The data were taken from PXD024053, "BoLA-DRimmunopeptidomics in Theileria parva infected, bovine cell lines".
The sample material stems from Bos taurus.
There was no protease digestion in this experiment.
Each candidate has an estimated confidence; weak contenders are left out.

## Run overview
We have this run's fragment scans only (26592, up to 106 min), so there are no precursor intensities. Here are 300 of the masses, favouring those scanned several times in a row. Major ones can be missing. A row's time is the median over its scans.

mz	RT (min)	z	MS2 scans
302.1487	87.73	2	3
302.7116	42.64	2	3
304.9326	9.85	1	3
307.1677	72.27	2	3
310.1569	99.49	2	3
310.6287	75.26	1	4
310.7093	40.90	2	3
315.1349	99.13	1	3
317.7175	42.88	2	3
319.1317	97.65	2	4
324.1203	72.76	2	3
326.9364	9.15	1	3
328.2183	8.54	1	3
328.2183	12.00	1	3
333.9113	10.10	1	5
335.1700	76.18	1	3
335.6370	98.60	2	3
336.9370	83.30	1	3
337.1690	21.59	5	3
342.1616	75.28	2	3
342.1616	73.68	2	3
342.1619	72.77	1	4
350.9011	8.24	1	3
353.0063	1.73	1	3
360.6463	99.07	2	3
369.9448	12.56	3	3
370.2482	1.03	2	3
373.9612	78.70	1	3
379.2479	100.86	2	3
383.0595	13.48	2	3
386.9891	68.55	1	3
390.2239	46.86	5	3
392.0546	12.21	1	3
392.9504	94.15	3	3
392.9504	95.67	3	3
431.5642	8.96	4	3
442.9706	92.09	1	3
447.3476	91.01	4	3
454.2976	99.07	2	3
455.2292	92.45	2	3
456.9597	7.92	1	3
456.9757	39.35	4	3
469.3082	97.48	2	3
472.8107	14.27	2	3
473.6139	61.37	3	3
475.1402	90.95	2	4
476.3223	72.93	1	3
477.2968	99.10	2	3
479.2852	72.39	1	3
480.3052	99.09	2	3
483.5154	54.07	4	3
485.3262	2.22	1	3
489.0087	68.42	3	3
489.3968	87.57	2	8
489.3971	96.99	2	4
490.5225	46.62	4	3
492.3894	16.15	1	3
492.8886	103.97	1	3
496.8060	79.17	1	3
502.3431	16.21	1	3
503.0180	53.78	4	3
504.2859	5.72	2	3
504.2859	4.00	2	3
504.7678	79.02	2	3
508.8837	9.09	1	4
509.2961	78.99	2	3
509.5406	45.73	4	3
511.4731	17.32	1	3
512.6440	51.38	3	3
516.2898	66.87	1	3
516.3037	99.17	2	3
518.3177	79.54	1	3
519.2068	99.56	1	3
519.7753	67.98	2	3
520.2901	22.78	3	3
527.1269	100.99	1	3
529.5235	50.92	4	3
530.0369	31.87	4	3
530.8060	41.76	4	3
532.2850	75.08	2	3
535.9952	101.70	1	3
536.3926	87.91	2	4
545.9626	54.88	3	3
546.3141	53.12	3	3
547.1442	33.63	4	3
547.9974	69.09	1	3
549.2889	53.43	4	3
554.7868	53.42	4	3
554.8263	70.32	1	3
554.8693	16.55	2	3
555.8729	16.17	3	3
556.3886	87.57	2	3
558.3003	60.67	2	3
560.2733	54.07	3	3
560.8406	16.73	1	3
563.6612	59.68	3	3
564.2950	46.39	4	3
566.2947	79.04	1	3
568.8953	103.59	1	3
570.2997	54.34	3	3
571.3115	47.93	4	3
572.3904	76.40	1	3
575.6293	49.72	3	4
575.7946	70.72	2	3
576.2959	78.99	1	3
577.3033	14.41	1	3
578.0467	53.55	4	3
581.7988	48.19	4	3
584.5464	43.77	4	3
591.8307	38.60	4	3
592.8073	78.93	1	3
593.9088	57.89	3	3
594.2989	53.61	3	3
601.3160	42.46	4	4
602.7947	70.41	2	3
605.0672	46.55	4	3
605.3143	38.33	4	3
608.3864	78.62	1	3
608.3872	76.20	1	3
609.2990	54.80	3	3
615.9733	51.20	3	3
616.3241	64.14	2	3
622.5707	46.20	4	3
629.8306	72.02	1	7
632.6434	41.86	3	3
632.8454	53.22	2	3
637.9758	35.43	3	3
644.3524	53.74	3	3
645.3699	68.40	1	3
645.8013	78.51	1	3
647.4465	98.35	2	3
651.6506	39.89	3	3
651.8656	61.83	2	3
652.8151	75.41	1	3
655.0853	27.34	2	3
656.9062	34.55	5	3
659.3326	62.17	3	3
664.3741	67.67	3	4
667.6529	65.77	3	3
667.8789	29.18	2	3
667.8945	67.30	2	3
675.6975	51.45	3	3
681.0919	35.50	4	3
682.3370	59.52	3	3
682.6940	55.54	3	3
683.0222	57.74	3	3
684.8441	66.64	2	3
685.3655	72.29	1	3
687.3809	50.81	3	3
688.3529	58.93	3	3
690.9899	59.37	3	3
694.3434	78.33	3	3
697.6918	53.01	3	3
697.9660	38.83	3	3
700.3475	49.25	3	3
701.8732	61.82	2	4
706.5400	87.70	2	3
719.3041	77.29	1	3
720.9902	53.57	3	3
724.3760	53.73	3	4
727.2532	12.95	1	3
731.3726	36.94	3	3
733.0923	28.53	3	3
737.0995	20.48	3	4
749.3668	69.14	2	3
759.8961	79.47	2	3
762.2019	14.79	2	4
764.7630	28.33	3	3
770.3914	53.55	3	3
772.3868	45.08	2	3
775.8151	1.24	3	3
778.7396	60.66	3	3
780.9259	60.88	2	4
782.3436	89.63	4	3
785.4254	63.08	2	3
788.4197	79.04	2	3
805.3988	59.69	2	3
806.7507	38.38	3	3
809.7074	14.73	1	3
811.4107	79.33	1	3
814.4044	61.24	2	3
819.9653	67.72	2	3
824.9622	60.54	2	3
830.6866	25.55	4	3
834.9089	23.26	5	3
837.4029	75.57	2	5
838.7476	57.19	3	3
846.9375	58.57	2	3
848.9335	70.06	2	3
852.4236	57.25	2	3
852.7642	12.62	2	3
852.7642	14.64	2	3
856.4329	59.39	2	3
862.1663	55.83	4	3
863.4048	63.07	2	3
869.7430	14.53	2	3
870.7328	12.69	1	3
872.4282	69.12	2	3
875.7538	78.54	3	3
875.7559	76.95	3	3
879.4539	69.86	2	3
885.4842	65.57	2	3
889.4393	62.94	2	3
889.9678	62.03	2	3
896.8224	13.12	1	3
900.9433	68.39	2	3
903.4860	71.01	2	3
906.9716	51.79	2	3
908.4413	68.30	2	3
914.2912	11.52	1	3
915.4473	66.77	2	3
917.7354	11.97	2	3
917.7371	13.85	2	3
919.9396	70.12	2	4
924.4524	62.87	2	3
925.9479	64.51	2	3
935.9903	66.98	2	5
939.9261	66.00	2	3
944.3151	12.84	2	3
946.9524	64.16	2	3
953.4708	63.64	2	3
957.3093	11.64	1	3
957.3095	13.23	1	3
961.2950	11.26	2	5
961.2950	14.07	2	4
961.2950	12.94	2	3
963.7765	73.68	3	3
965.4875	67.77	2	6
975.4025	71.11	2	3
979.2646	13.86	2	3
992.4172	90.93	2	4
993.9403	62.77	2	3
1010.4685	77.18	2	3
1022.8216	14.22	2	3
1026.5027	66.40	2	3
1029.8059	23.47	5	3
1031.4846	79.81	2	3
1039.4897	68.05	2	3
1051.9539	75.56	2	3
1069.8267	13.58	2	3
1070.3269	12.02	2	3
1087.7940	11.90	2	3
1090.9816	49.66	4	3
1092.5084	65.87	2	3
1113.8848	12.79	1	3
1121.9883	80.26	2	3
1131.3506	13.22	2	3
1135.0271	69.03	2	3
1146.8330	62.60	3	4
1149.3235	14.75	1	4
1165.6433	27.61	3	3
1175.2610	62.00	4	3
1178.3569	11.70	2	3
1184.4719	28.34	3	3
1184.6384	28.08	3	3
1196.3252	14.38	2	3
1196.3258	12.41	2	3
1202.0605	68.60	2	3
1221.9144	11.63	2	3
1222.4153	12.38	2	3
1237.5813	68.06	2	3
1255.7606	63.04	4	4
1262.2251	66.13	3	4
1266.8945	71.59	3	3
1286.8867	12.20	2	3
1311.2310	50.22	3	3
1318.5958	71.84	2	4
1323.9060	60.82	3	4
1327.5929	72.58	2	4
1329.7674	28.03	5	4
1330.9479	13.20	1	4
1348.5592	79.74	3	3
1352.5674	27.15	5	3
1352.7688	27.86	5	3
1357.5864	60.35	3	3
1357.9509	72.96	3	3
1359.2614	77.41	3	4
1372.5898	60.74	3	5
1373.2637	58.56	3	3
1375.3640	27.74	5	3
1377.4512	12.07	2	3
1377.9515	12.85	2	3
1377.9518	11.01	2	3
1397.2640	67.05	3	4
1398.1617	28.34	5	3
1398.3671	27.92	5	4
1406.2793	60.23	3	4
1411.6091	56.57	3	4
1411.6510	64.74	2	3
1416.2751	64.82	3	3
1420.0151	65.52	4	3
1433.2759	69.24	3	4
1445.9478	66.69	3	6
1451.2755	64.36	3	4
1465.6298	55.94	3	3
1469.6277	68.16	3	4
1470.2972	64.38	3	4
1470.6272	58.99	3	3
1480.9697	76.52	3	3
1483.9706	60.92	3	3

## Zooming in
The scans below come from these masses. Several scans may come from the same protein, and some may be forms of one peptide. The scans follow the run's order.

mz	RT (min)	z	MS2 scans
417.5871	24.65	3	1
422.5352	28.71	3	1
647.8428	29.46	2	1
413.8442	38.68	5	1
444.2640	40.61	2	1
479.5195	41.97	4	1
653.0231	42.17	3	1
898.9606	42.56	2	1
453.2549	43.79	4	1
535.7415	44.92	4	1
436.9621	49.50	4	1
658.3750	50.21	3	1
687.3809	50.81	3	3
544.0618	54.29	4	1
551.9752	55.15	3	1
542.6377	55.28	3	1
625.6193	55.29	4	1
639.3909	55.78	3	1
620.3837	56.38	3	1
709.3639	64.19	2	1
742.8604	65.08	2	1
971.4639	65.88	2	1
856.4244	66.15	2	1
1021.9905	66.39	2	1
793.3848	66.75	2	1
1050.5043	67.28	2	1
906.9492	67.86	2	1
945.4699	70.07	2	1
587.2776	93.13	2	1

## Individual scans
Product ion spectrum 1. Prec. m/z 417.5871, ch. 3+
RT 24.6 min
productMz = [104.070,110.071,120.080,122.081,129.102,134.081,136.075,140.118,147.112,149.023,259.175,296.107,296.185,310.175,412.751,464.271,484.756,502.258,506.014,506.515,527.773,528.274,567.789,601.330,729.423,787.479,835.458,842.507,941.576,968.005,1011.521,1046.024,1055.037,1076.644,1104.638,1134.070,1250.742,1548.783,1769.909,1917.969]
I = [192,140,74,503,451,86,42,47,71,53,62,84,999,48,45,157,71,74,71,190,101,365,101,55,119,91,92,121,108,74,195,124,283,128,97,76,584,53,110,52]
Assigned peaks: 110.071 imm(H), 129.102 y1-H2O, 136.075 imm(Y), 147.112 y1, 310.175 y2, 412.751 b7-H2O^2, 464.271 b4, 601.330 b5, 729.423 b6, 787.479 y6, 842.507 b7, 941.576 b8, 1076.644 a9, 1104.638 b9, 1250.742 parent
Rank 1: RGLHHKLVYK (near certain)
Protein: Sterol-C5-desaturase (SC5D, F6RLK2)

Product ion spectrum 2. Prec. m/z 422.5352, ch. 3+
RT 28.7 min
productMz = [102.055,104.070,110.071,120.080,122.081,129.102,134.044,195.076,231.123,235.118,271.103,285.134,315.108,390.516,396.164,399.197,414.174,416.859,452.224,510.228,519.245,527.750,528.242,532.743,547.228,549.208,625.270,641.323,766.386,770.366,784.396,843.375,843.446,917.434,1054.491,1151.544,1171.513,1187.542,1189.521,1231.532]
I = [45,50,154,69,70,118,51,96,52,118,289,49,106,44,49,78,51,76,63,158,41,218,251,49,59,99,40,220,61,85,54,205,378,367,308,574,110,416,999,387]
Assigned peaks: 102.055 imm(E), 110.071 imm(H), 120.080 imm(F), 134.044 y1, 195.076 b2-NH3, 235.118 PH internal, 271.103 y2, 285.134 HF internal, 396.164 HFE-H2O internal, 399.197 y3, 414.174 HFE internal, 416.859 parent-NH3^3, 510.228 y4-H2O, 519.245 FEIE internal, 527.750 y8^2, 528.242 y4, 625.270 b5, 641.323 y5, 770.366 y6, 917.434 y7, 1054.491 y8, 1151.544 y9
Rank 1: NPHFEIEKHD (near certain)
Protein: Neuropilin (NRP2, E1BEL6)

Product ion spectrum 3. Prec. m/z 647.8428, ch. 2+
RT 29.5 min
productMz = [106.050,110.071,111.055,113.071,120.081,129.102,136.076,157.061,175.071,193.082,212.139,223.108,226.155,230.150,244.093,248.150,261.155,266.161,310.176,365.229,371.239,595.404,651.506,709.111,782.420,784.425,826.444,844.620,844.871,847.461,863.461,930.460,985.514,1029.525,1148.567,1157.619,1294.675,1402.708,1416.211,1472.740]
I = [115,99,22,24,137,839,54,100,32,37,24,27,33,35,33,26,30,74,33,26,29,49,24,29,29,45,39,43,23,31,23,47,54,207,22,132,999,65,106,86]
Assigned peaks: 110.071 imm(H), 120.081 imm(F), 129.102 y1-H2O, 136.076 imm(Y), 248.150 b2-H2O, 266.161 b2, 310.176 y2, 365.229 b3, 930.460 y8, 985.514 b9, 1029.525 y9, 1148.567 b10, 1157.619 y10, 1294.675 parent
Rank 1: HKVETFSGVYK (very likely)
Protein: Small ribosomal subunit protein eS7 (RPS7, A6H769)

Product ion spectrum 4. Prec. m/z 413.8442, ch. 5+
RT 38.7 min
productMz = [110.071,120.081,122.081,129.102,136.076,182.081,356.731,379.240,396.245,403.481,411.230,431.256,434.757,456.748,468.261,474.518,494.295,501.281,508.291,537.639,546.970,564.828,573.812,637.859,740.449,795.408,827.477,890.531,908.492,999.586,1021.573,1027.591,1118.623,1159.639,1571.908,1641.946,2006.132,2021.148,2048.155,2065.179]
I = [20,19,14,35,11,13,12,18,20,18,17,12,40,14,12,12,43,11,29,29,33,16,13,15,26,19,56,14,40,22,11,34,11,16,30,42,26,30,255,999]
Assigned peaks: 110.071 imm(H), 136.076 imm(Y), 396.245 a3, 795.408 y6, 890.531 b7-NH3, 908.492 y7, 1021.573 y8, 1027.591 b8-NH3, 1571.908 b13, 1641.946 y13, 2065.179 parent
Rank 1: (-17.03)-QRRTLLRHILVSDRYR (very likely)
Protein: Carbohydrate sulfotransferase (CHST14, A3KMX1)

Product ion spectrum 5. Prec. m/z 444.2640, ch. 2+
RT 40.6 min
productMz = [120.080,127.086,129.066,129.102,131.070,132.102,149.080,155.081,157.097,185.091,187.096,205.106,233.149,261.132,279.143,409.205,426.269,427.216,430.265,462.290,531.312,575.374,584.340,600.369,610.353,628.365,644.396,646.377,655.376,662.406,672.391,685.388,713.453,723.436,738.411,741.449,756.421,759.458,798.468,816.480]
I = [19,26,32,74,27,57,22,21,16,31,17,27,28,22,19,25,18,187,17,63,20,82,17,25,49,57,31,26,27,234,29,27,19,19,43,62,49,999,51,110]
Assigned peaks: 127.086 GP-CO internal, 129.066 b2, 132.102 y1, 155.081 GP internal, 157.097 PS-CO internal, 185.091 PS internal, 233.149 y2, 426.269 PSLK internal, 430.265 SLKT internal, 462.290 y4, 575.374 y5, 628.365 PSLKTT internal, 644.396 y6-H2O, 655.376 b7, 662.406 y6, 738.411 b8-H2O, 741.449 y7-H2O, 756.421 b8, 759.458 y7, 798.468 y8-H2O, 816.480 y8
Rank 1: AGPSLKTTL (near certain)
Protein: SIN3-HDAC complex associated factor (SINHCAF, A0AAA9TCF1)

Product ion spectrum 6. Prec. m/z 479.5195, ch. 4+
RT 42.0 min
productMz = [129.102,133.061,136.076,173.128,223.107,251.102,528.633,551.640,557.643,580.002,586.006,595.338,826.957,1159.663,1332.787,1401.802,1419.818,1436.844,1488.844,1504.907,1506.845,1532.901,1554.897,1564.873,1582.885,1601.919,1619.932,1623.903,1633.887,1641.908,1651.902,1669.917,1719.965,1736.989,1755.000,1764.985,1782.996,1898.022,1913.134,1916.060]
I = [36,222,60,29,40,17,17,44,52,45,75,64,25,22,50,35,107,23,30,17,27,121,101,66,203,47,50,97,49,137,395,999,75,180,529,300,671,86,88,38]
Assigned peaks: 133.061 y1, 136.076 imm(Y), 223.107 SY-CO internal, 251.102 SY internal, 1332.787 b11, 1401.802 b12-H2O, 1419.818 b12, 1554.897 a13, 1564.873 b13-H2O, 1582.885 b13, 1651.902 b14-H2O, 1669.917 b14, 1755.000 a15, 1764.985 b15-H2O, 1782.996 b15
Rank 1: EARAFVRKFKVSYSLN (very likely)
Protein: Neuropilin (NRP2, E1BEL6)

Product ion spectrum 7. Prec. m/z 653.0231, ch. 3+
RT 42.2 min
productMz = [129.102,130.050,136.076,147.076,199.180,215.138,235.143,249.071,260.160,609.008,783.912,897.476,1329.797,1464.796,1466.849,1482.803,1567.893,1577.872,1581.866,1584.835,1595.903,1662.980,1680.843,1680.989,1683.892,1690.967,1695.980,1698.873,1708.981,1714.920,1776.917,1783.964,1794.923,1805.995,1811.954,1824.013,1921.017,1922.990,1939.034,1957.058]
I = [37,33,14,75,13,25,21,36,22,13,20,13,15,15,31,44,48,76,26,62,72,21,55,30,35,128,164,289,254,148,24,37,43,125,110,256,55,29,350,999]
Assigned peaks: 136.076 imm(Y), 215.138 a2, 249.071 y2, 1464.796 b12-H2O, 1482.803 b12, 1567.893 a13, 1577.872 y13, 1595.903 b13, 1680.989 a14, 1690.967 b14-H2O, 1708.981 b14, 1714.920 y14, 1805.995 b15-H2O, 1824.013 b15, 1957.058 parent
Rank 1: EIHAYRLSRKVEILDD (very likely)
Protein: Ferric-chelate reductase 1 (FRRS1, A2VE04)

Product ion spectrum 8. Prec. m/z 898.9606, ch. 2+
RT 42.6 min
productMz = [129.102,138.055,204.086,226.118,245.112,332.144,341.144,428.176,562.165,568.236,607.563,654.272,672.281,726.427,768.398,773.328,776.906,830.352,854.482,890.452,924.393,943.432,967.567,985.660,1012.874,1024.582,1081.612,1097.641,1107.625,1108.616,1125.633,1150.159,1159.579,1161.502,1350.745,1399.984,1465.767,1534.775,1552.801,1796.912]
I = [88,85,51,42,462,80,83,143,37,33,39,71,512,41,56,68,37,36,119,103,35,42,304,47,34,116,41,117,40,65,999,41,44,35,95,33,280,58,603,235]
Assigned peaks: 226.118 PQ internal, 245.112 y2, 332.144 y3, 341.144 PQD internal, 428.176 PQDS internal, 654.272 y6-H2O, 672.281 y6, 726.427 b6, 768.398 b14-NH3^2, 773.328 y7, 776.906 b14^2, 830.352 y8, 854.482 b7, 890.452 parent-NH3^2, 943.432 y9, 967.567 b8, 1024.582 b9, 1097.641 a10, 1107.625 b10-H2O, 1108.616 b10-NH3, 1125.633 b10, 1350.745 b12, 1465.767 b13, 1552.801 b14, 1796.912 parent
Rank 1: IQRTLNQLGTPQDSPE (near certain)
Protein: Syntaxin-7 (STX7, Q3ZBT5)

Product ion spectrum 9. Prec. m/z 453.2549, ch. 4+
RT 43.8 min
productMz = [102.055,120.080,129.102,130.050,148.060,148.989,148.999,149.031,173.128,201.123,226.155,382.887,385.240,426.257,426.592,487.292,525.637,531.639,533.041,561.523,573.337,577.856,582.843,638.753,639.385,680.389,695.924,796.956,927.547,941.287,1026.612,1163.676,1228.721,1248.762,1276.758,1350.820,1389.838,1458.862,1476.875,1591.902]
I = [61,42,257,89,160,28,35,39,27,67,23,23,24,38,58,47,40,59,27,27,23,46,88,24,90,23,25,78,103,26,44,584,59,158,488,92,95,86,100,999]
Assigned peaks: 102.055 imm(E), 120.080 imm(F), 130.050 y1-H2O, 148.060 y1, 173.128 IS-CO internal, 201.123 IS internal, 226.155 b2, 426.257 b10^3, 426.592 b10^3+i, 573.337 b9-H2O^2, 1163.676 b9, 1248.762 a10, 1276.758 b10, 1389.838 b11, 1458.862 b12-H2O, 1476.875 b12, 1591.902 b13
Rank 1: KPRIIRFHDIISDAE (near certain)
Protein: Prolyl 4-hydroxylase subunit alpha-1 (P4HA1, Q1RMU3)

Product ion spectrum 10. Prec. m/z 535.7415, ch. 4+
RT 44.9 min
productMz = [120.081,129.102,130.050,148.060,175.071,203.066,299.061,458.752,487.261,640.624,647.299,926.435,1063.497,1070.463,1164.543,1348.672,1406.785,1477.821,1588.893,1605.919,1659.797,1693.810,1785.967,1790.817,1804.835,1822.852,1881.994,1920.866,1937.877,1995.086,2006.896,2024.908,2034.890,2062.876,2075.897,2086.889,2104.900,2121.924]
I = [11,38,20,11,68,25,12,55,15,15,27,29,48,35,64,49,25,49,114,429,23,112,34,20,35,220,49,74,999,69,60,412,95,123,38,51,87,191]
Assigned peaks: 120.081 imm(F), 130.050 y1-H2O, 148.060 y1, 175.071 a2, 203.066 b2, 926.435 y7, 1063.497 y8, 1164.543 y9, 1693.810 y13, 1804.835 y14-H2O, 1822.852 y14, 1920.866 y15-NH3, 1937.877 y15, 2006.896 y16-H2O, 2024.908 y16
Rank 1: DSDEERMITHFERSKME (near certain)
Protein: Transmembrane protein 87A (TMEM87A, A0AAA9TJA9)

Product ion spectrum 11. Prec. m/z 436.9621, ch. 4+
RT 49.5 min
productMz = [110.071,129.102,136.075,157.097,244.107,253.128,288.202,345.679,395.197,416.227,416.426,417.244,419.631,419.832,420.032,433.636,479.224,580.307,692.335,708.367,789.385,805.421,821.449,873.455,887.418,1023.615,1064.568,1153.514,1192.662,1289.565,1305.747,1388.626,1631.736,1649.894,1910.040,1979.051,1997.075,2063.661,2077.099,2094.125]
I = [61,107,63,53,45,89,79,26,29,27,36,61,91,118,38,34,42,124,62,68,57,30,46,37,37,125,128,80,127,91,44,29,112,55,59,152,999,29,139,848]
Assigned peaks: 110.071 imm(H), 136.075 imm(Y), 253.128 y2, 479.224 y4, 887.418 b7, 1289.565 y10, 1388.626 y11, 1631.736 y13
Rank 1: LGWVHYMIHEPEPH (very likely)
Protein: Cyclin-dependent kinases regulatory subunit 2 (CKS2, Q2KJI1)
Apparently also in the isolation window: SPSDRVYALKDKLQYELR/5 at m/z 437.04, with 288.202 y2, 417.244 y3, 580.307 y4, 708.367 y5, 821.449 y6, 1064.568 y8, 1192.662 y9, 1305.747 y10, 1910.040 y15, 1997.075 y16, 2094.125 y17

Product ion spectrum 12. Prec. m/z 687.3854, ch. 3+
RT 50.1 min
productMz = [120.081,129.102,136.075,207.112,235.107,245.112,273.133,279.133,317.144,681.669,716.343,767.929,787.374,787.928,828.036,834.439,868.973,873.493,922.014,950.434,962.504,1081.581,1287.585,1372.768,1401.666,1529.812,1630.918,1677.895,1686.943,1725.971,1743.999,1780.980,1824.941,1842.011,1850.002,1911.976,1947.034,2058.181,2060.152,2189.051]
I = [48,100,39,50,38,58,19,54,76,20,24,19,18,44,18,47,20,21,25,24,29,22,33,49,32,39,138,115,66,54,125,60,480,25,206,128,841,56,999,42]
Assigned peaks: 136.075 imm(Y), 317.144 y3, 1630.918 b14, 1686.943 y15, 1725.971 b15-H2O, 1743.999 b15, 1850.002 y16, 1947.034 y17
Rank 1: IPYISSREKIDISKIPNS (very likely)
Protein: Acetoacetyl-CoA synthetase (AACS, A0A3Q1MCE5)

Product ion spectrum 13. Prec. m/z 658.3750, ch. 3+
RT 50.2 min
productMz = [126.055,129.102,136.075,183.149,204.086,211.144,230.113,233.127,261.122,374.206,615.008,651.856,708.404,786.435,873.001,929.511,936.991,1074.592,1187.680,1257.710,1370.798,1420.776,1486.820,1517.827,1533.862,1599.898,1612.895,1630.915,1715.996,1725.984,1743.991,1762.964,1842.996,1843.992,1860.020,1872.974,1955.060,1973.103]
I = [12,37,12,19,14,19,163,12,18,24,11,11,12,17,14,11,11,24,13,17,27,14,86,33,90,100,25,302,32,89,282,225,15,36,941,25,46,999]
Against scan 12, the neutral mass is about 87.03 Da lighter. The peaks in common include that scan's b14 and b15. Moved by the same mass: scan 12's y3 to 230.113 (y2 here), y15 to 1599.898 (y14 here), y16 to 1762.964 (y15 here), y17 to 1860.020 (y16 here).
Assigned peaks: 136.075 imm(Y), 183.149 a2, 211.144 b2, 230.113 y2, 233.127 PY-CO internal, 261.122 PY internal, 374.206 b3, 651.856 b11^2, 708.404 b12^2, 786.435 y7, 1074.592 b9, 1187.680 b10, 1486.820 y13, 1599.898 y14, 1612.895 b14-H2O, 1630.915 b14, 1715.996 a15, 1725.984 b15-H2O, 1743.991 b15, 1762.964 y15, 1842.996 y16-NH3, 1860.020 y16, 1973.103 parent
Rank 1: IPYISSREKIDISKIPN (near certain)
Protein: Acetoacetyl-CoA synthetase (AACS, A0A3Q1MCE5)

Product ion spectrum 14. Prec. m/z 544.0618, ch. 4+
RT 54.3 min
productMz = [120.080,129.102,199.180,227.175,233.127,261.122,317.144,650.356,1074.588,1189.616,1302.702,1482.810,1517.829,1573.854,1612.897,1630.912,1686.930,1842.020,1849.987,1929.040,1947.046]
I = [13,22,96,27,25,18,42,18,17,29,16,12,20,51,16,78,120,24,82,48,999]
Against scan 12, the neutral mass is about 113.08 Da heavier. The peaks in common include scan 12's y3, y15, y16 and y17.
Assigned peaks: 199.180 a2, 227.175 b2, 233.127 PY-CO internal, 261.122 PY internal, 317.144 y3, 1573.854 y14, 1686.930 y15, 1849.987 y16, 1929.040 y17-H2O, 1947.046 y17
Rank 1: LIPYISSREKIDISKIPNS (very likely)
Protein: Acetoacetyl-CoA synthetase (AACS, A0A3Q1MCE5)

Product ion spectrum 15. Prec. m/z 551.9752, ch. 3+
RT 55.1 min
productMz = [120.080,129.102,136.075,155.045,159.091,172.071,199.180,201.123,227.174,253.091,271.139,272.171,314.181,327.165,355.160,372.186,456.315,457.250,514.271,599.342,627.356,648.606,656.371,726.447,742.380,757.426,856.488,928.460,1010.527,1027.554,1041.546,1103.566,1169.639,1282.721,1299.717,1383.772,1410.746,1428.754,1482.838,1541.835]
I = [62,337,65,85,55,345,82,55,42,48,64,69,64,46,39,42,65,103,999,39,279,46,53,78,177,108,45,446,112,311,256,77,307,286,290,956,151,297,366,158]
Assigned peaks: 155.045 b2-NH3, 159.091 imm(W), 172.071 b2, 201.123 VT internal, 271.139 b3, 272.171 y2, 314.181 y6^2, 355.160 b4-NH3, 372.186 b4, 456.315 TIKI internal, 457.250 y4, 514.271 y5, 627.356 y6, 726.447 b7, 742.380 y7, 928.460 y8, 1010.527 b9-NH3, 1027.554 b9, 1041.546 y9, 1169.639 y10, 1282.721 y11, 1383.772 y12, 1482.838 y13
Rank 1: GNVTIKIWDIGGQPR (toss-up); else GNVTIKLWDIGGQPR (toss-up)
The I/L forms fit the peaks equally well.
Protein: ADP-ribosylation factor-like protein 8B (ARL8B, Q2KI07)

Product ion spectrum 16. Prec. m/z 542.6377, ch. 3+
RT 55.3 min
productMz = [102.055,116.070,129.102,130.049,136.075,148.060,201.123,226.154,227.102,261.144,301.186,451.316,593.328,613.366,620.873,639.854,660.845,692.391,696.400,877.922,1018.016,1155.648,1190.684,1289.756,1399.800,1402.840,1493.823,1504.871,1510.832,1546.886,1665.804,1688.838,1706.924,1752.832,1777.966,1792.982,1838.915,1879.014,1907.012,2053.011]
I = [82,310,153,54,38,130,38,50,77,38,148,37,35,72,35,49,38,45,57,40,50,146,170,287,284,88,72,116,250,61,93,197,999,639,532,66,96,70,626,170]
Assigned peaks: 116.070 y1, 227.102 y2-NH3, 613.366 b6, 1155.648 b10, 1493.823 b14-NH3, 1510.832 b14
Rank 1: KGNVTIKIWDIGGQP (long shot); else KGNVTIKLWDIGGQP (long shot)
The I/L forms fit the peaks equally well.
Protein: ADP-ribosylation factor-like protein 8B (ARL8B, Q2KI07), if the peptide is right

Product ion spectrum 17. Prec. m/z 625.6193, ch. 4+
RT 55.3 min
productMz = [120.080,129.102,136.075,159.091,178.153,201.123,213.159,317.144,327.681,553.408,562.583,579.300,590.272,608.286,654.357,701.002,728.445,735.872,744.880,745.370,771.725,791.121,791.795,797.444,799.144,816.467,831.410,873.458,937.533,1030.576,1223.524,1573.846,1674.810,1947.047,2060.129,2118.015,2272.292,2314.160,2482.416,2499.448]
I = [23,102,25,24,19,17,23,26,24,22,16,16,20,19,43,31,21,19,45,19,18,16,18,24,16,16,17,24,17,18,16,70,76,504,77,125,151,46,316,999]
Against scan 14, the neutral mass is about 326.23 Da heavier. The peaks in common include scan 14's y3, y14 and y17. Shifted by that mass: that scan's b2 to 553.408 (b5 here).
Assigned peaks: 136.075 imm(Y), 317.144 y3, 553.408 b5, 728.445 b19^3, 791.121 y21^3, 873.458 y8, 1030.576 y18^2, 1573.846 y14, 1947.047 y17, 2060.129 y18, 2272.292 y20, 2499.448 parent
Rank 1: KVVLIPYISSREKIDISKIPNS (very likely)
Protein: Acetoacetyl-CoA synthetase (AACS, A0A3Q1MCE5)

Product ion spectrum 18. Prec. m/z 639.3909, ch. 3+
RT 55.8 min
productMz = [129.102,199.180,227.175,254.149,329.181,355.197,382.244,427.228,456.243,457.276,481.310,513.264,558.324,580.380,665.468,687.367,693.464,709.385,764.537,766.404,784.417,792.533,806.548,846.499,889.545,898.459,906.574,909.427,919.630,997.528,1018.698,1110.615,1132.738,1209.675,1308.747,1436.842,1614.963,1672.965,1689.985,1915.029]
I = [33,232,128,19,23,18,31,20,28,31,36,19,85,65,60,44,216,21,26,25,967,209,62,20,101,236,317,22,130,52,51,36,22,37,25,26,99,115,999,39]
Assigned peaks: 199.180 a2, 227.175 b2, 254.149 y3-H2O, 329.181 y4, 382.244 PGVK internal, 456.243 PETK internal, 457.276 y5, 481.310 PGVKV internal, 513.264 PETKG internal, 558.324 y6, 580.380 PGVKVV internal, 687.367 y7, 766.404 y8-H2O, 784.417 y8, 806.548 b8, 898.459 y9, 919.630 b9, 997.528 y10, 1018.698 b10, 1110.615 y11, 1132.738 b11, 1209.675 y12, 1308.747 y13, 1436.842 y14, 1672.965 y17-NH3, 1689.985 y17
Rank 1: ILPGVKVVIVNPETKGPVG (near certain)
Protein: Disco interacting B (DIP2B, F1MLE1)

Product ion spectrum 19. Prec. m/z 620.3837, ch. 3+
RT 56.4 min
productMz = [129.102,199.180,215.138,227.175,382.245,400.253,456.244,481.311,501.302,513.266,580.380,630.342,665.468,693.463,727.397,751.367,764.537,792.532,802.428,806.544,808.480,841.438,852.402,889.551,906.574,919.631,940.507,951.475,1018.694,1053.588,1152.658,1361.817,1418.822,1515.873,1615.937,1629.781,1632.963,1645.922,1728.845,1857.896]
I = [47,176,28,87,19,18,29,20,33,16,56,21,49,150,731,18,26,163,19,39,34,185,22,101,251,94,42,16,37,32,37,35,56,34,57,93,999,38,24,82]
Relative to scan 18, the neutral mass is about 57.02 Da lighter. Shared peaks include that scan's b2, b8, b9 and b10. Shifted by that mass: that scan's y5 to 400.253 (y4 here), y6 to 501.302 (y5 here), y7 to 630.342 (y6 here), y8 to 727.397 (y7 here), y9 to 841.438 (y8 here).
Assigned peaks: 199.180 a2, 215.138 y2, 227.175 b2, 382.245 y4-H2O, 400.253 y4, 456.244 PETK internal, 481.311 PGVKV internal, 501.302 y5, 513.266 PETKG internal, 580.380 PGVKVV internal, 630.342 y6, 727.397 y7, 806.544 b8, 841.438 y8, 919.631 b9, 940.507 y9, 1018.694 b10, 1053.588 y10, 1152.658 y11, 1361.817 y13-H2O, 1615.937 y16-NH3, 1632.963 y16
Rank 1: ILPGVKVVIVNPETKGPV (near certain)
Protein: Disco interacting B (DIP2B, F1MLE1)

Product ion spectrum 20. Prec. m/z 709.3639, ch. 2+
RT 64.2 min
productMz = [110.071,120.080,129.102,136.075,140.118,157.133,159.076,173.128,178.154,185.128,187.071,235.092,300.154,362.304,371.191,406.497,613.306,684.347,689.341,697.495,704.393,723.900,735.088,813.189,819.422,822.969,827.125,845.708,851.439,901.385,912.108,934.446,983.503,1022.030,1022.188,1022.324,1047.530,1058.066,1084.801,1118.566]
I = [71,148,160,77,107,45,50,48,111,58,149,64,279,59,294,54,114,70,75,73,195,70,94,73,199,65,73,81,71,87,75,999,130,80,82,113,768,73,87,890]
Assigned peaks: 157.133 IA-CO internal, 159.076 a2, 185.128 IA internal, 187.071 b2, 235.092 y2, 300.154 b3, 371.191 b4, 704.393 y6, 819.422 y7, 934.446 y8, 1047.530 y9, 1118.566 y10
Rank 1: GEIAIDDIRISTD (near certain)
Protein: Neuropilin (NRP2, E1BEL6)

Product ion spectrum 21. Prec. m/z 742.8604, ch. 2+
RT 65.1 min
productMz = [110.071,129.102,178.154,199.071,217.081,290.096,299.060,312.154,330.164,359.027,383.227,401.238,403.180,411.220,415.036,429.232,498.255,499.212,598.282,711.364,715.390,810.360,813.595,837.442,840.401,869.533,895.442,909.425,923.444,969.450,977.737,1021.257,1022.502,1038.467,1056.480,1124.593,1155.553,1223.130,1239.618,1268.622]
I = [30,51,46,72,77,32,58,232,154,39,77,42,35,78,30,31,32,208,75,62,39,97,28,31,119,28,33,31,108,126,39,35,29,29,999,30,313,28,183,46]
Assigned peaks: 110.071 imm(H), 199.071 b2-H2O, 217.081 b2, 312.154 b3-H2O, 330.164 b3, 401.238 a4, 411.220 b4-H2O, 429.232 b4, 498.255 b5-H2O, 499.212 y4, 598.282 y5, 711.364 y6, 840.401 y7, 969.450 y8, 1038.467 y9-H2O, 1056.480 y9, 1155.553 y10, 1268.622 y11
Rank 1: ESLVSEEIVHDLD (near certain)
Protein: Calsyntenin-1 (CLSTN1, F1MD95)
Apparently also in the isolation window: SSDLISIHSLADVE/2 at m/z 743.38, with 290.096 b3, 403.180 b4, 1124.593 b11, 1239.618 b12

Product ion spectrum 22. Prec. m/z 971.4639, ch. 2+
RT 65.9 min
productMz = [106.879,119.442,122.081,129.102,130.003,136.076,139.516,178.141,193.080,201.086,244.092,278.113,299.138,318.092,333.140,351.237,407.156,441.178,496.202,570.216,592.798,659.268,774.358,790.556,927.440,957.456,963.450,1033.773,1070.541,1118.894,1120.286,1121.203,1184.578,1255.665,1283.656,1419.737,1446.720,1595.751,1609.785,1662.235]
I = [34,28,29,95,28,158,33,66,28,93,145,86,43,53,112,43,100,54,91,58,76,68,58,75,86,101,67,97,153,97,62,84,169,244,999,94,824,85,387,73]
Assigned peaks: 136.076 imm(Y), 201.086 y2-H2O, 244.092 NE internal, 278.113 YN internal, 318.092 b3, 333.140 y3, 407.156 YNE internal, 441.178 YYN internal, 496.202 y4, 570.216 YYNE internal, 592.798 b10^2, 659.268 y5, 957.456 b8, 1070.541 b9, 1184.578 b10, 1255.665 a11, 1283.656 b11, 1446.720 b12, 1609.785 b13
Rank 1: DSDLQLERINVYYNEA (very likely)
Protein: Tubulin beta-4B chain (TUBB4B, Q3MHM5) (or a close relative)

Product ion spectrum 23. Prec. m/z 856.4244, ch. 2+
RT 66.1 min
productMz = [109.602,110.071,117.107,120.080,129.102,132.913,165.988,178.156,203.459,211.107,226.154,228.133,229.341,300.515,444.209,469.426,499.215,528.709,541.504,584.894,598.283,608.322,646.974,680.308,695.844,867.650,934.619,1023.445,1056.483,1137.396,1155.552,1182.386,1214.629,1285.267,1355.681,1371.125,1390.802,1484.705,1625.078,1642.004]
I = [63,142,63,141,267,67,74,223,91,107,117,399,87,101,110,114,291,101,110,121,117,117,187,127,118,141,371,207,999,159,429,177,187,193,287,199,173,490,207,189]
Against scan 21, the neutral mass is about 227.13 Da heavier. Shared peaks include scan 21's y4, y5, y9 and y10. Moved by the same mass: that scan's b2 to 444.209 (b4 here).
Assigned peaks: 110.071 imm(H), 211.107 b2-NH3, 228.133 b2, 444.209 b4, 499.215 y4, 598.283 y5, 1056.483 y9, 1155.552 y10, 1355.681 y12, 1484.705 y13
Rank 1: VQESLVSEEIVHDLD (near certain)
Protein: Calsyntenin-1 (CLSTN1, F1MD95)

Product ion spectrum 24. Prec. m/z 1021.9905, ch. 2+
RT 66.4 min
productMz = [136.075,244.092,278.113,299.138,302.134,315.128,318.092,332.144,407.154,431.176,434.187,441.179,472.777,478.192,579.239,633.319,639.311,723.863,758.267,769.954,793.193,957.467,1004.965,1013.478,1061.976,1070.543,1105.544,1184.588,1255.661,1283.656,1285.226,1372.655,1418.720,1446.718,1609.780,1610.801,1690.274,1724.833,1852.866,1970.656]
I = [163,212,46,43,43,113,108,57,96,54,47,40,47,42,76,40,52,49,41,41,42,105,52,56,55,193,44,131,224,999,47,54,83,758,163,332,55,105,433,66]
Against scan 22, the neutral mass is about 101.05 Da heavier. The peaks in common include scan 22's b3, b8, b9, b10, b11, b12 and b13. Moved by the same mass: that scan's y3 to 434.187 (y4 here).
Assigned peaks: 136.075 imm(Y), 244.092 NE internal, 278.113 YN internal, 302.134 y3-H2O, 315.128 NEA internal, 318.092 b3, 407.154 YNE internal, 431.176 b4, 434.187 y4, 441.179 YYN internal, 478.192 YNEA internal, 579.239 y5-H2O, 723.863 b12^2, 957.467 b8, 1013.478 parent-NH3^2, 1070.543 b9, 1184.588 b10, 1255.661 a11, 1283.656 b11, 1418.720 a12, 1446.718 b12, 1609.780 b13, 1852.866 b15
Rank 1: DSDLQLERINVYYNEAT (near certain)
Protein: Tubulin beta-4B chain (TUBB4B, Q3MHM5) (or a close relative)

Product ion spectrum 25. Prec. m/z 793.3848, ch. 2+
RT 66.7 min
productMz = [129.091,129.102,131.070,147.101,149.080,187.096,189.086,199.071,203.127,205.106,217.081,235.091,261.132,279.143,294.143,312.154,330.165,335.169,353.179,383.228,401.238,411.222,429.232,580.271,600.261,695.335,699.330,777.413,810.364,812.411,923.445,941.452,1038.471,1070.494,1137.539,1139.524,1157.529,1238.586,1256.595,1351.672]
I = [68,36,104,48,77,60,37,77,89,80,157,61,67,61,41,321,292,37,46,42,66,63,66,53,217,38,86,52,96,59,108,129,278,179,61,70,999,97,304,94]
Relative to scan 21, this peptide measures about 101.05 Da heavier. Shared peaks include scan 21's b2, b3 and b4. Shifted by that mass: scan 21's y4 to 600.261 (y5 here), y5 to 699.330 (y6 here), y6 to 812.411 (y7 here), y7 to 941.452 (y8 here), y8 to 1070.494 (y9 here).
Assigned peaks: 189.086 a2, 199.071 b2-H2O, 217.081 b2, 235.091 y2, 312.154 b3-H2O, 330.165 b3, 401.238 a4, 411.222 b4-H2O, 429.232 b4, 600.261 y5, 699.330 y6, 812.411 y7, 923.445 y8-H2O, 941.452 y8, 1070.494 y9, 1139.524 y10-H2O, 1157.529 y10, 1238.586 b11, 1256.595 y11, 1351.672 b12
Rank 1: ESLVSEEIVHDLDT (near certain)
Protein: Calsyntenin-1 (CLSTN1, F1MD95)

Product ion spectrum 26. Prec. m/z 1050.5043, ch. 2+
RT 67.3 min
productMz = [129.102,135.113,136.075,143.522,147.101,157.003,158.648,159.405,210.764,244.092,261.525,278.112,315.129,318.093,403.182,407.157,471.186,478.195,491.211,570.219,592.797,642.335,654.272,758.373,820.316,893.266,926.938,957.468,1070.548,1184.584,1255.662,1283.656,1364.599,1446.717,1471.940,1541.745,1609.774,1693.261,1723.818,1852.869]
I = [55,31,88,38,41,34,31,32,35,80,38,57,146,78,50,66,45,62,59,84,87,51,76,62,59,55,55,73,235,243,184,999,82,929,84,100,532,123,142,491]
Against scan 24, the neutral mass is about 57.03 Da heavier. Recurring here: scan 24's b3, b8, b9, b10, b11, b12, b13 and b15. Shifted by that mass: scan 24's y4 to 491.211 (y5 here).
Assigned peaks: 136.075 imm(Y), 244.092 NE internal, 278.112 YN internal, 315.129 NEA internal, 318.093 b3, 407.157 YNE internal, 478.195 YNEA internal, 491.211 y5, 570.219 YYNE internal, 592.797 b10^2, 642.335 b11^2, 654.272 y6, 926.938 b15^2, 957.468 b8, 1070.548 b9, 1184.584 b10, 1255.662 a11, 1283.656 b11, 1446.717 b12, 1541.745 y13, 1609.774 b13, 1723.818 b14, 1852.869 b15
Rank 1: DSDLQLERINVYYNEATG (near certain)
Protein: Tubulin beta-4B chain (TUBB4B, Q3MHM5) (or a close relative)

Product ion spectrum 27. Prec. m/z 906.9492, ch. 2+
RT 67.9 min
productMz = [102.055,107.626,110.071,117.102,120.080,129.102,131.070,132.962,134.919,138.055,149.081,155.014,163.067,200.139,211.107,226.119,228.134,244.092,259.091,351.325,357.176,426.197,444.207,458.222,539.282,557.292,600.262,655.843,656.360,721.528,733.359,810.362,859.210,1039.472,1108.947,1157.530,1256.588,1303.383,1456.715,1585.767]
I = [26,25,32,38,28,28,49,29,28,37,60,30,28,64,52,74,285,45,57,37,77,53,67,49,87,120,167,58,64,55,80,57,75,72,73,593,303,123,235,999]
Relative to scan 23, this peptide measures about 101.05 Da heavier. Recurring here: that scan's b2 and b4. Moved by the same mass: scan 23's y4 to 600.262 (y5 here), y9 to 1157.530 (y10 here), y10 to 1256.588 (y11 here), y12 to 1456.715 (y13 here), y13 to 1585.767 (y14 here).
Assigned peaks: 102.055 y1-H2O, 110.071 imm(H), 200.139 a2, 211.107 b2-NH3, 228.134 b2, 259.091 EE internal, 357.176 b3, 426.197 b4-H2O, 444.207 b4, 458.222 QESL internal, 539.282 b5-H2O, 557.292 b5, 600.262 y5, 656.360 b6, 733.359 b13^2, 1157.530 y10, 1256.588 y11, 1456.715 y13, 1585.767 y14
Rank 1: VQESLVSEEIVHDLDT (very likely)
Protein: Calsyntenin-1 (CLSTN1, F1MD95)

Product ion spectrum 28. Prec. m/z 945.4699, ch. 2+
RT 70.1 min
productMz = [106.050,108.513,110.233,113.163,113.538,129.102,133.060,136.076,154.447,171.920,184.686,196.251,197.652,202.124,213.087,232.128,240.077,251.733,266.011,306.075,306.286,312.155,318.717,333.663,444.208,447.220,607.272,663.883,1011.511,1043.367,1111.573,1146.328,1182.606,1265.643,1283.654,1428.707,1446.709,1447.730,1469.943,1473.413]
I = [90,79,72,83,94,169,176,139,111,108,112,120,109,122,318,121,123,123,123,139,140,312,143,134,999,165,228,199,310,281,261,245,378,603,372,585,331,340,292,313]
Assigned peaks: 133.060 y1, 136.076 imm(Y), 213.087 PD internal, 232.128 y2, 312.155 PDV internal, 444.208 y4, 607.272 y5, 1111.573 b9, 1182.606 b10, 1265.643 b11-H2O, 1283.654 b11, 1428.707 b12-H2O, 1446.709 b12
Rank 1: EYDLIVHQLATYPDVN (very likely)
Protein: Vacuolar protein sorting-associated protein 26A (VPS26A, Q0VD53)

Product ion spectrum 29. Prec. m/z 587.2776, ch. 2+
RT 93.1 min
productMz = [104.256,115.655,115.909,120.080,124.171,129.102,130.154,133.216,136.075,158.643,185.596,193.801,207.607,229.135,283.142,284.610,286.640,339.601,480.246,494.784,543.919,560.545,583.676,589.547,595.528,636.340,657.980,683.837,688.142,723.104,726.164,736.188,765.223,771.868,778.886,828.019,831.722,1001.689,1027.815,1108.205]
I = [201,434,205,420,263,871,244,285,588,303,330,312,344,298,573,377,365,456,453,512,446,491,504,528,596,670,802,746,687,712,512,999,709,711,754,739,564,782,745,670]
Assigned peaks: -
Rank 1: no reliable match

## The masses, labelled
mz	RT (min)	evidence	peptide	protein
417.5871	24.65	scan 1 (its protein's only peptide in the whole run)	RGLHHKLVYK	SC5D (rests on one peptide)
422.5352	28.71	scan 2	NPHFEIEKHD	NRP2
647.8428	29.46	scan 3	HKVETFSGVYK	RPS7
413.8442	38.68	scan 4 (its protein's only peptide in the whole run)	(-17.03)-QRRTLLRHILVSDRYR	CHST14 (rests on one peptide)
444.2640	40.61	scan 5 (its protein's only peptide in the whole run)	AGPSLKTTL	SINHCAF (rests on one peptide)
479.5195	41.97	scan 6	EARAFVRKFKVSYSLN	NRP2
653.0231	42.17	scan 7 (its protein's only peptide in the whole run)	EIHAYRLSRKVEILDD	FRRS1 (rests on one peptide)
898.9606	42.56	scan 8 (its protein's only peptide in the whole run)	IQRTLNQLGTPQDSPE	STX7 (rests on one peptide)
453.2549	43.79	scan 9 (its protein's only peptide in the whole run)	KPRIIRFHDIISDAE	P4HA1 (rests on one peptide)
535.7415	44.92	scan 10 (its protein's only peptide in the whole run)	DSDEERMITHFERSKME	TMEM87A (rests on one peptide)
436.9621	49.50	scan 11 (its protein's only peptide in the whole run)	LGWVHYMIHEPEPH	CKS2 (rests on one peptide)
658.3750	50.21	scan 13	IPYISSREKIDISKIPN	AACS
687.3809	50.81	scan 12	IPYISSREKIDISKIPNS	AACS
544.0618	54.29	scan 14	LIPYISSREKIDISKIPNS	AACS
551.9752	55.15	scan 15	GNVTIKIWDIGGQPR (I or L uncertain)	ARL8B
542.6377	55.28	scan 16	KGNVTIKIWDIGGQP (only a guess)	ARL8B, if the peptide is right
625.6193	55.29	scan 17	KVVLIPYISSREKIDISKIPNS	AACS
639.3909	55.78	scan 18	ILPGVKVVIVNPETKGPVG	DIP2B
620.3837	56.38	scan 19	ILPGVKVVIVNPETKGPV	DIP2B
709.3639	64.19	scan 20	GEIAIDDIRISTD	NRP2
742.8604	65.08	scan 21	ESLVSEEIVHDLD	CLSTN1
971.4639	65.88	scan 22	DSDLQLERINVYYNEA	TUBB4B (or a close relative)
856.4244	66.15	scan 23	VQESLVSEEIVHDLD	CLSTN1
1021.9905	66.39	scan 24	DSDLQLERINVYYNEAT	TUBB4B (or a close relative)
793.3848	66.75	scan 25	ESLVSEEIVHDLDT	CLSTN1
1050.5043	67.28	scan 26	DSDLQLERINVYYNEATG	TUBB4B (or a close relative)
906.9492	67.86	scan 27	VQESLVSEEIVHDLDT	CLSTN1
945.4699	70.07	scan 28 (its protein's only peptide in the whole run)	EYDLIVHQLATYPDVN	VPS26A (rests on one peptide)
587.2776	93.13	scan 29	unlabelled	-

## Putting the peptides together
- Scans 2, 6 and 20: 3 peptides of Neuropilin (NRP2, E1BEL6). These scans cover residues 73-82, 516-531 and 782-794 of its 931 residues.
- Scans 12, 13, 14 and 17: 4 peptides of Acetoacetyl-CoA synthetase (AACS, A0A3Q1MCE5). These scans cover residues 235-256 of its 672 residues.
- Scans 18 and 19: 2 peptides of Disco interacting B (DIP2B, F1MLE1). These scans cover residues 1446-1464 of its 1654 residues.
- Scans 21, 23, 25 and 27: 4 peptides of Calsyntenin-1 (CLSTN1, F1MD95). These scans cover residues 704-719 of its 980 residues.
- Scans 22, 24 and 26: 3 peptides of Tubulin beta-4B chain (TUBB4B, Q3MHM5). These scans cover residues 39-56 of its 445 residues. Each could also come from a close relative.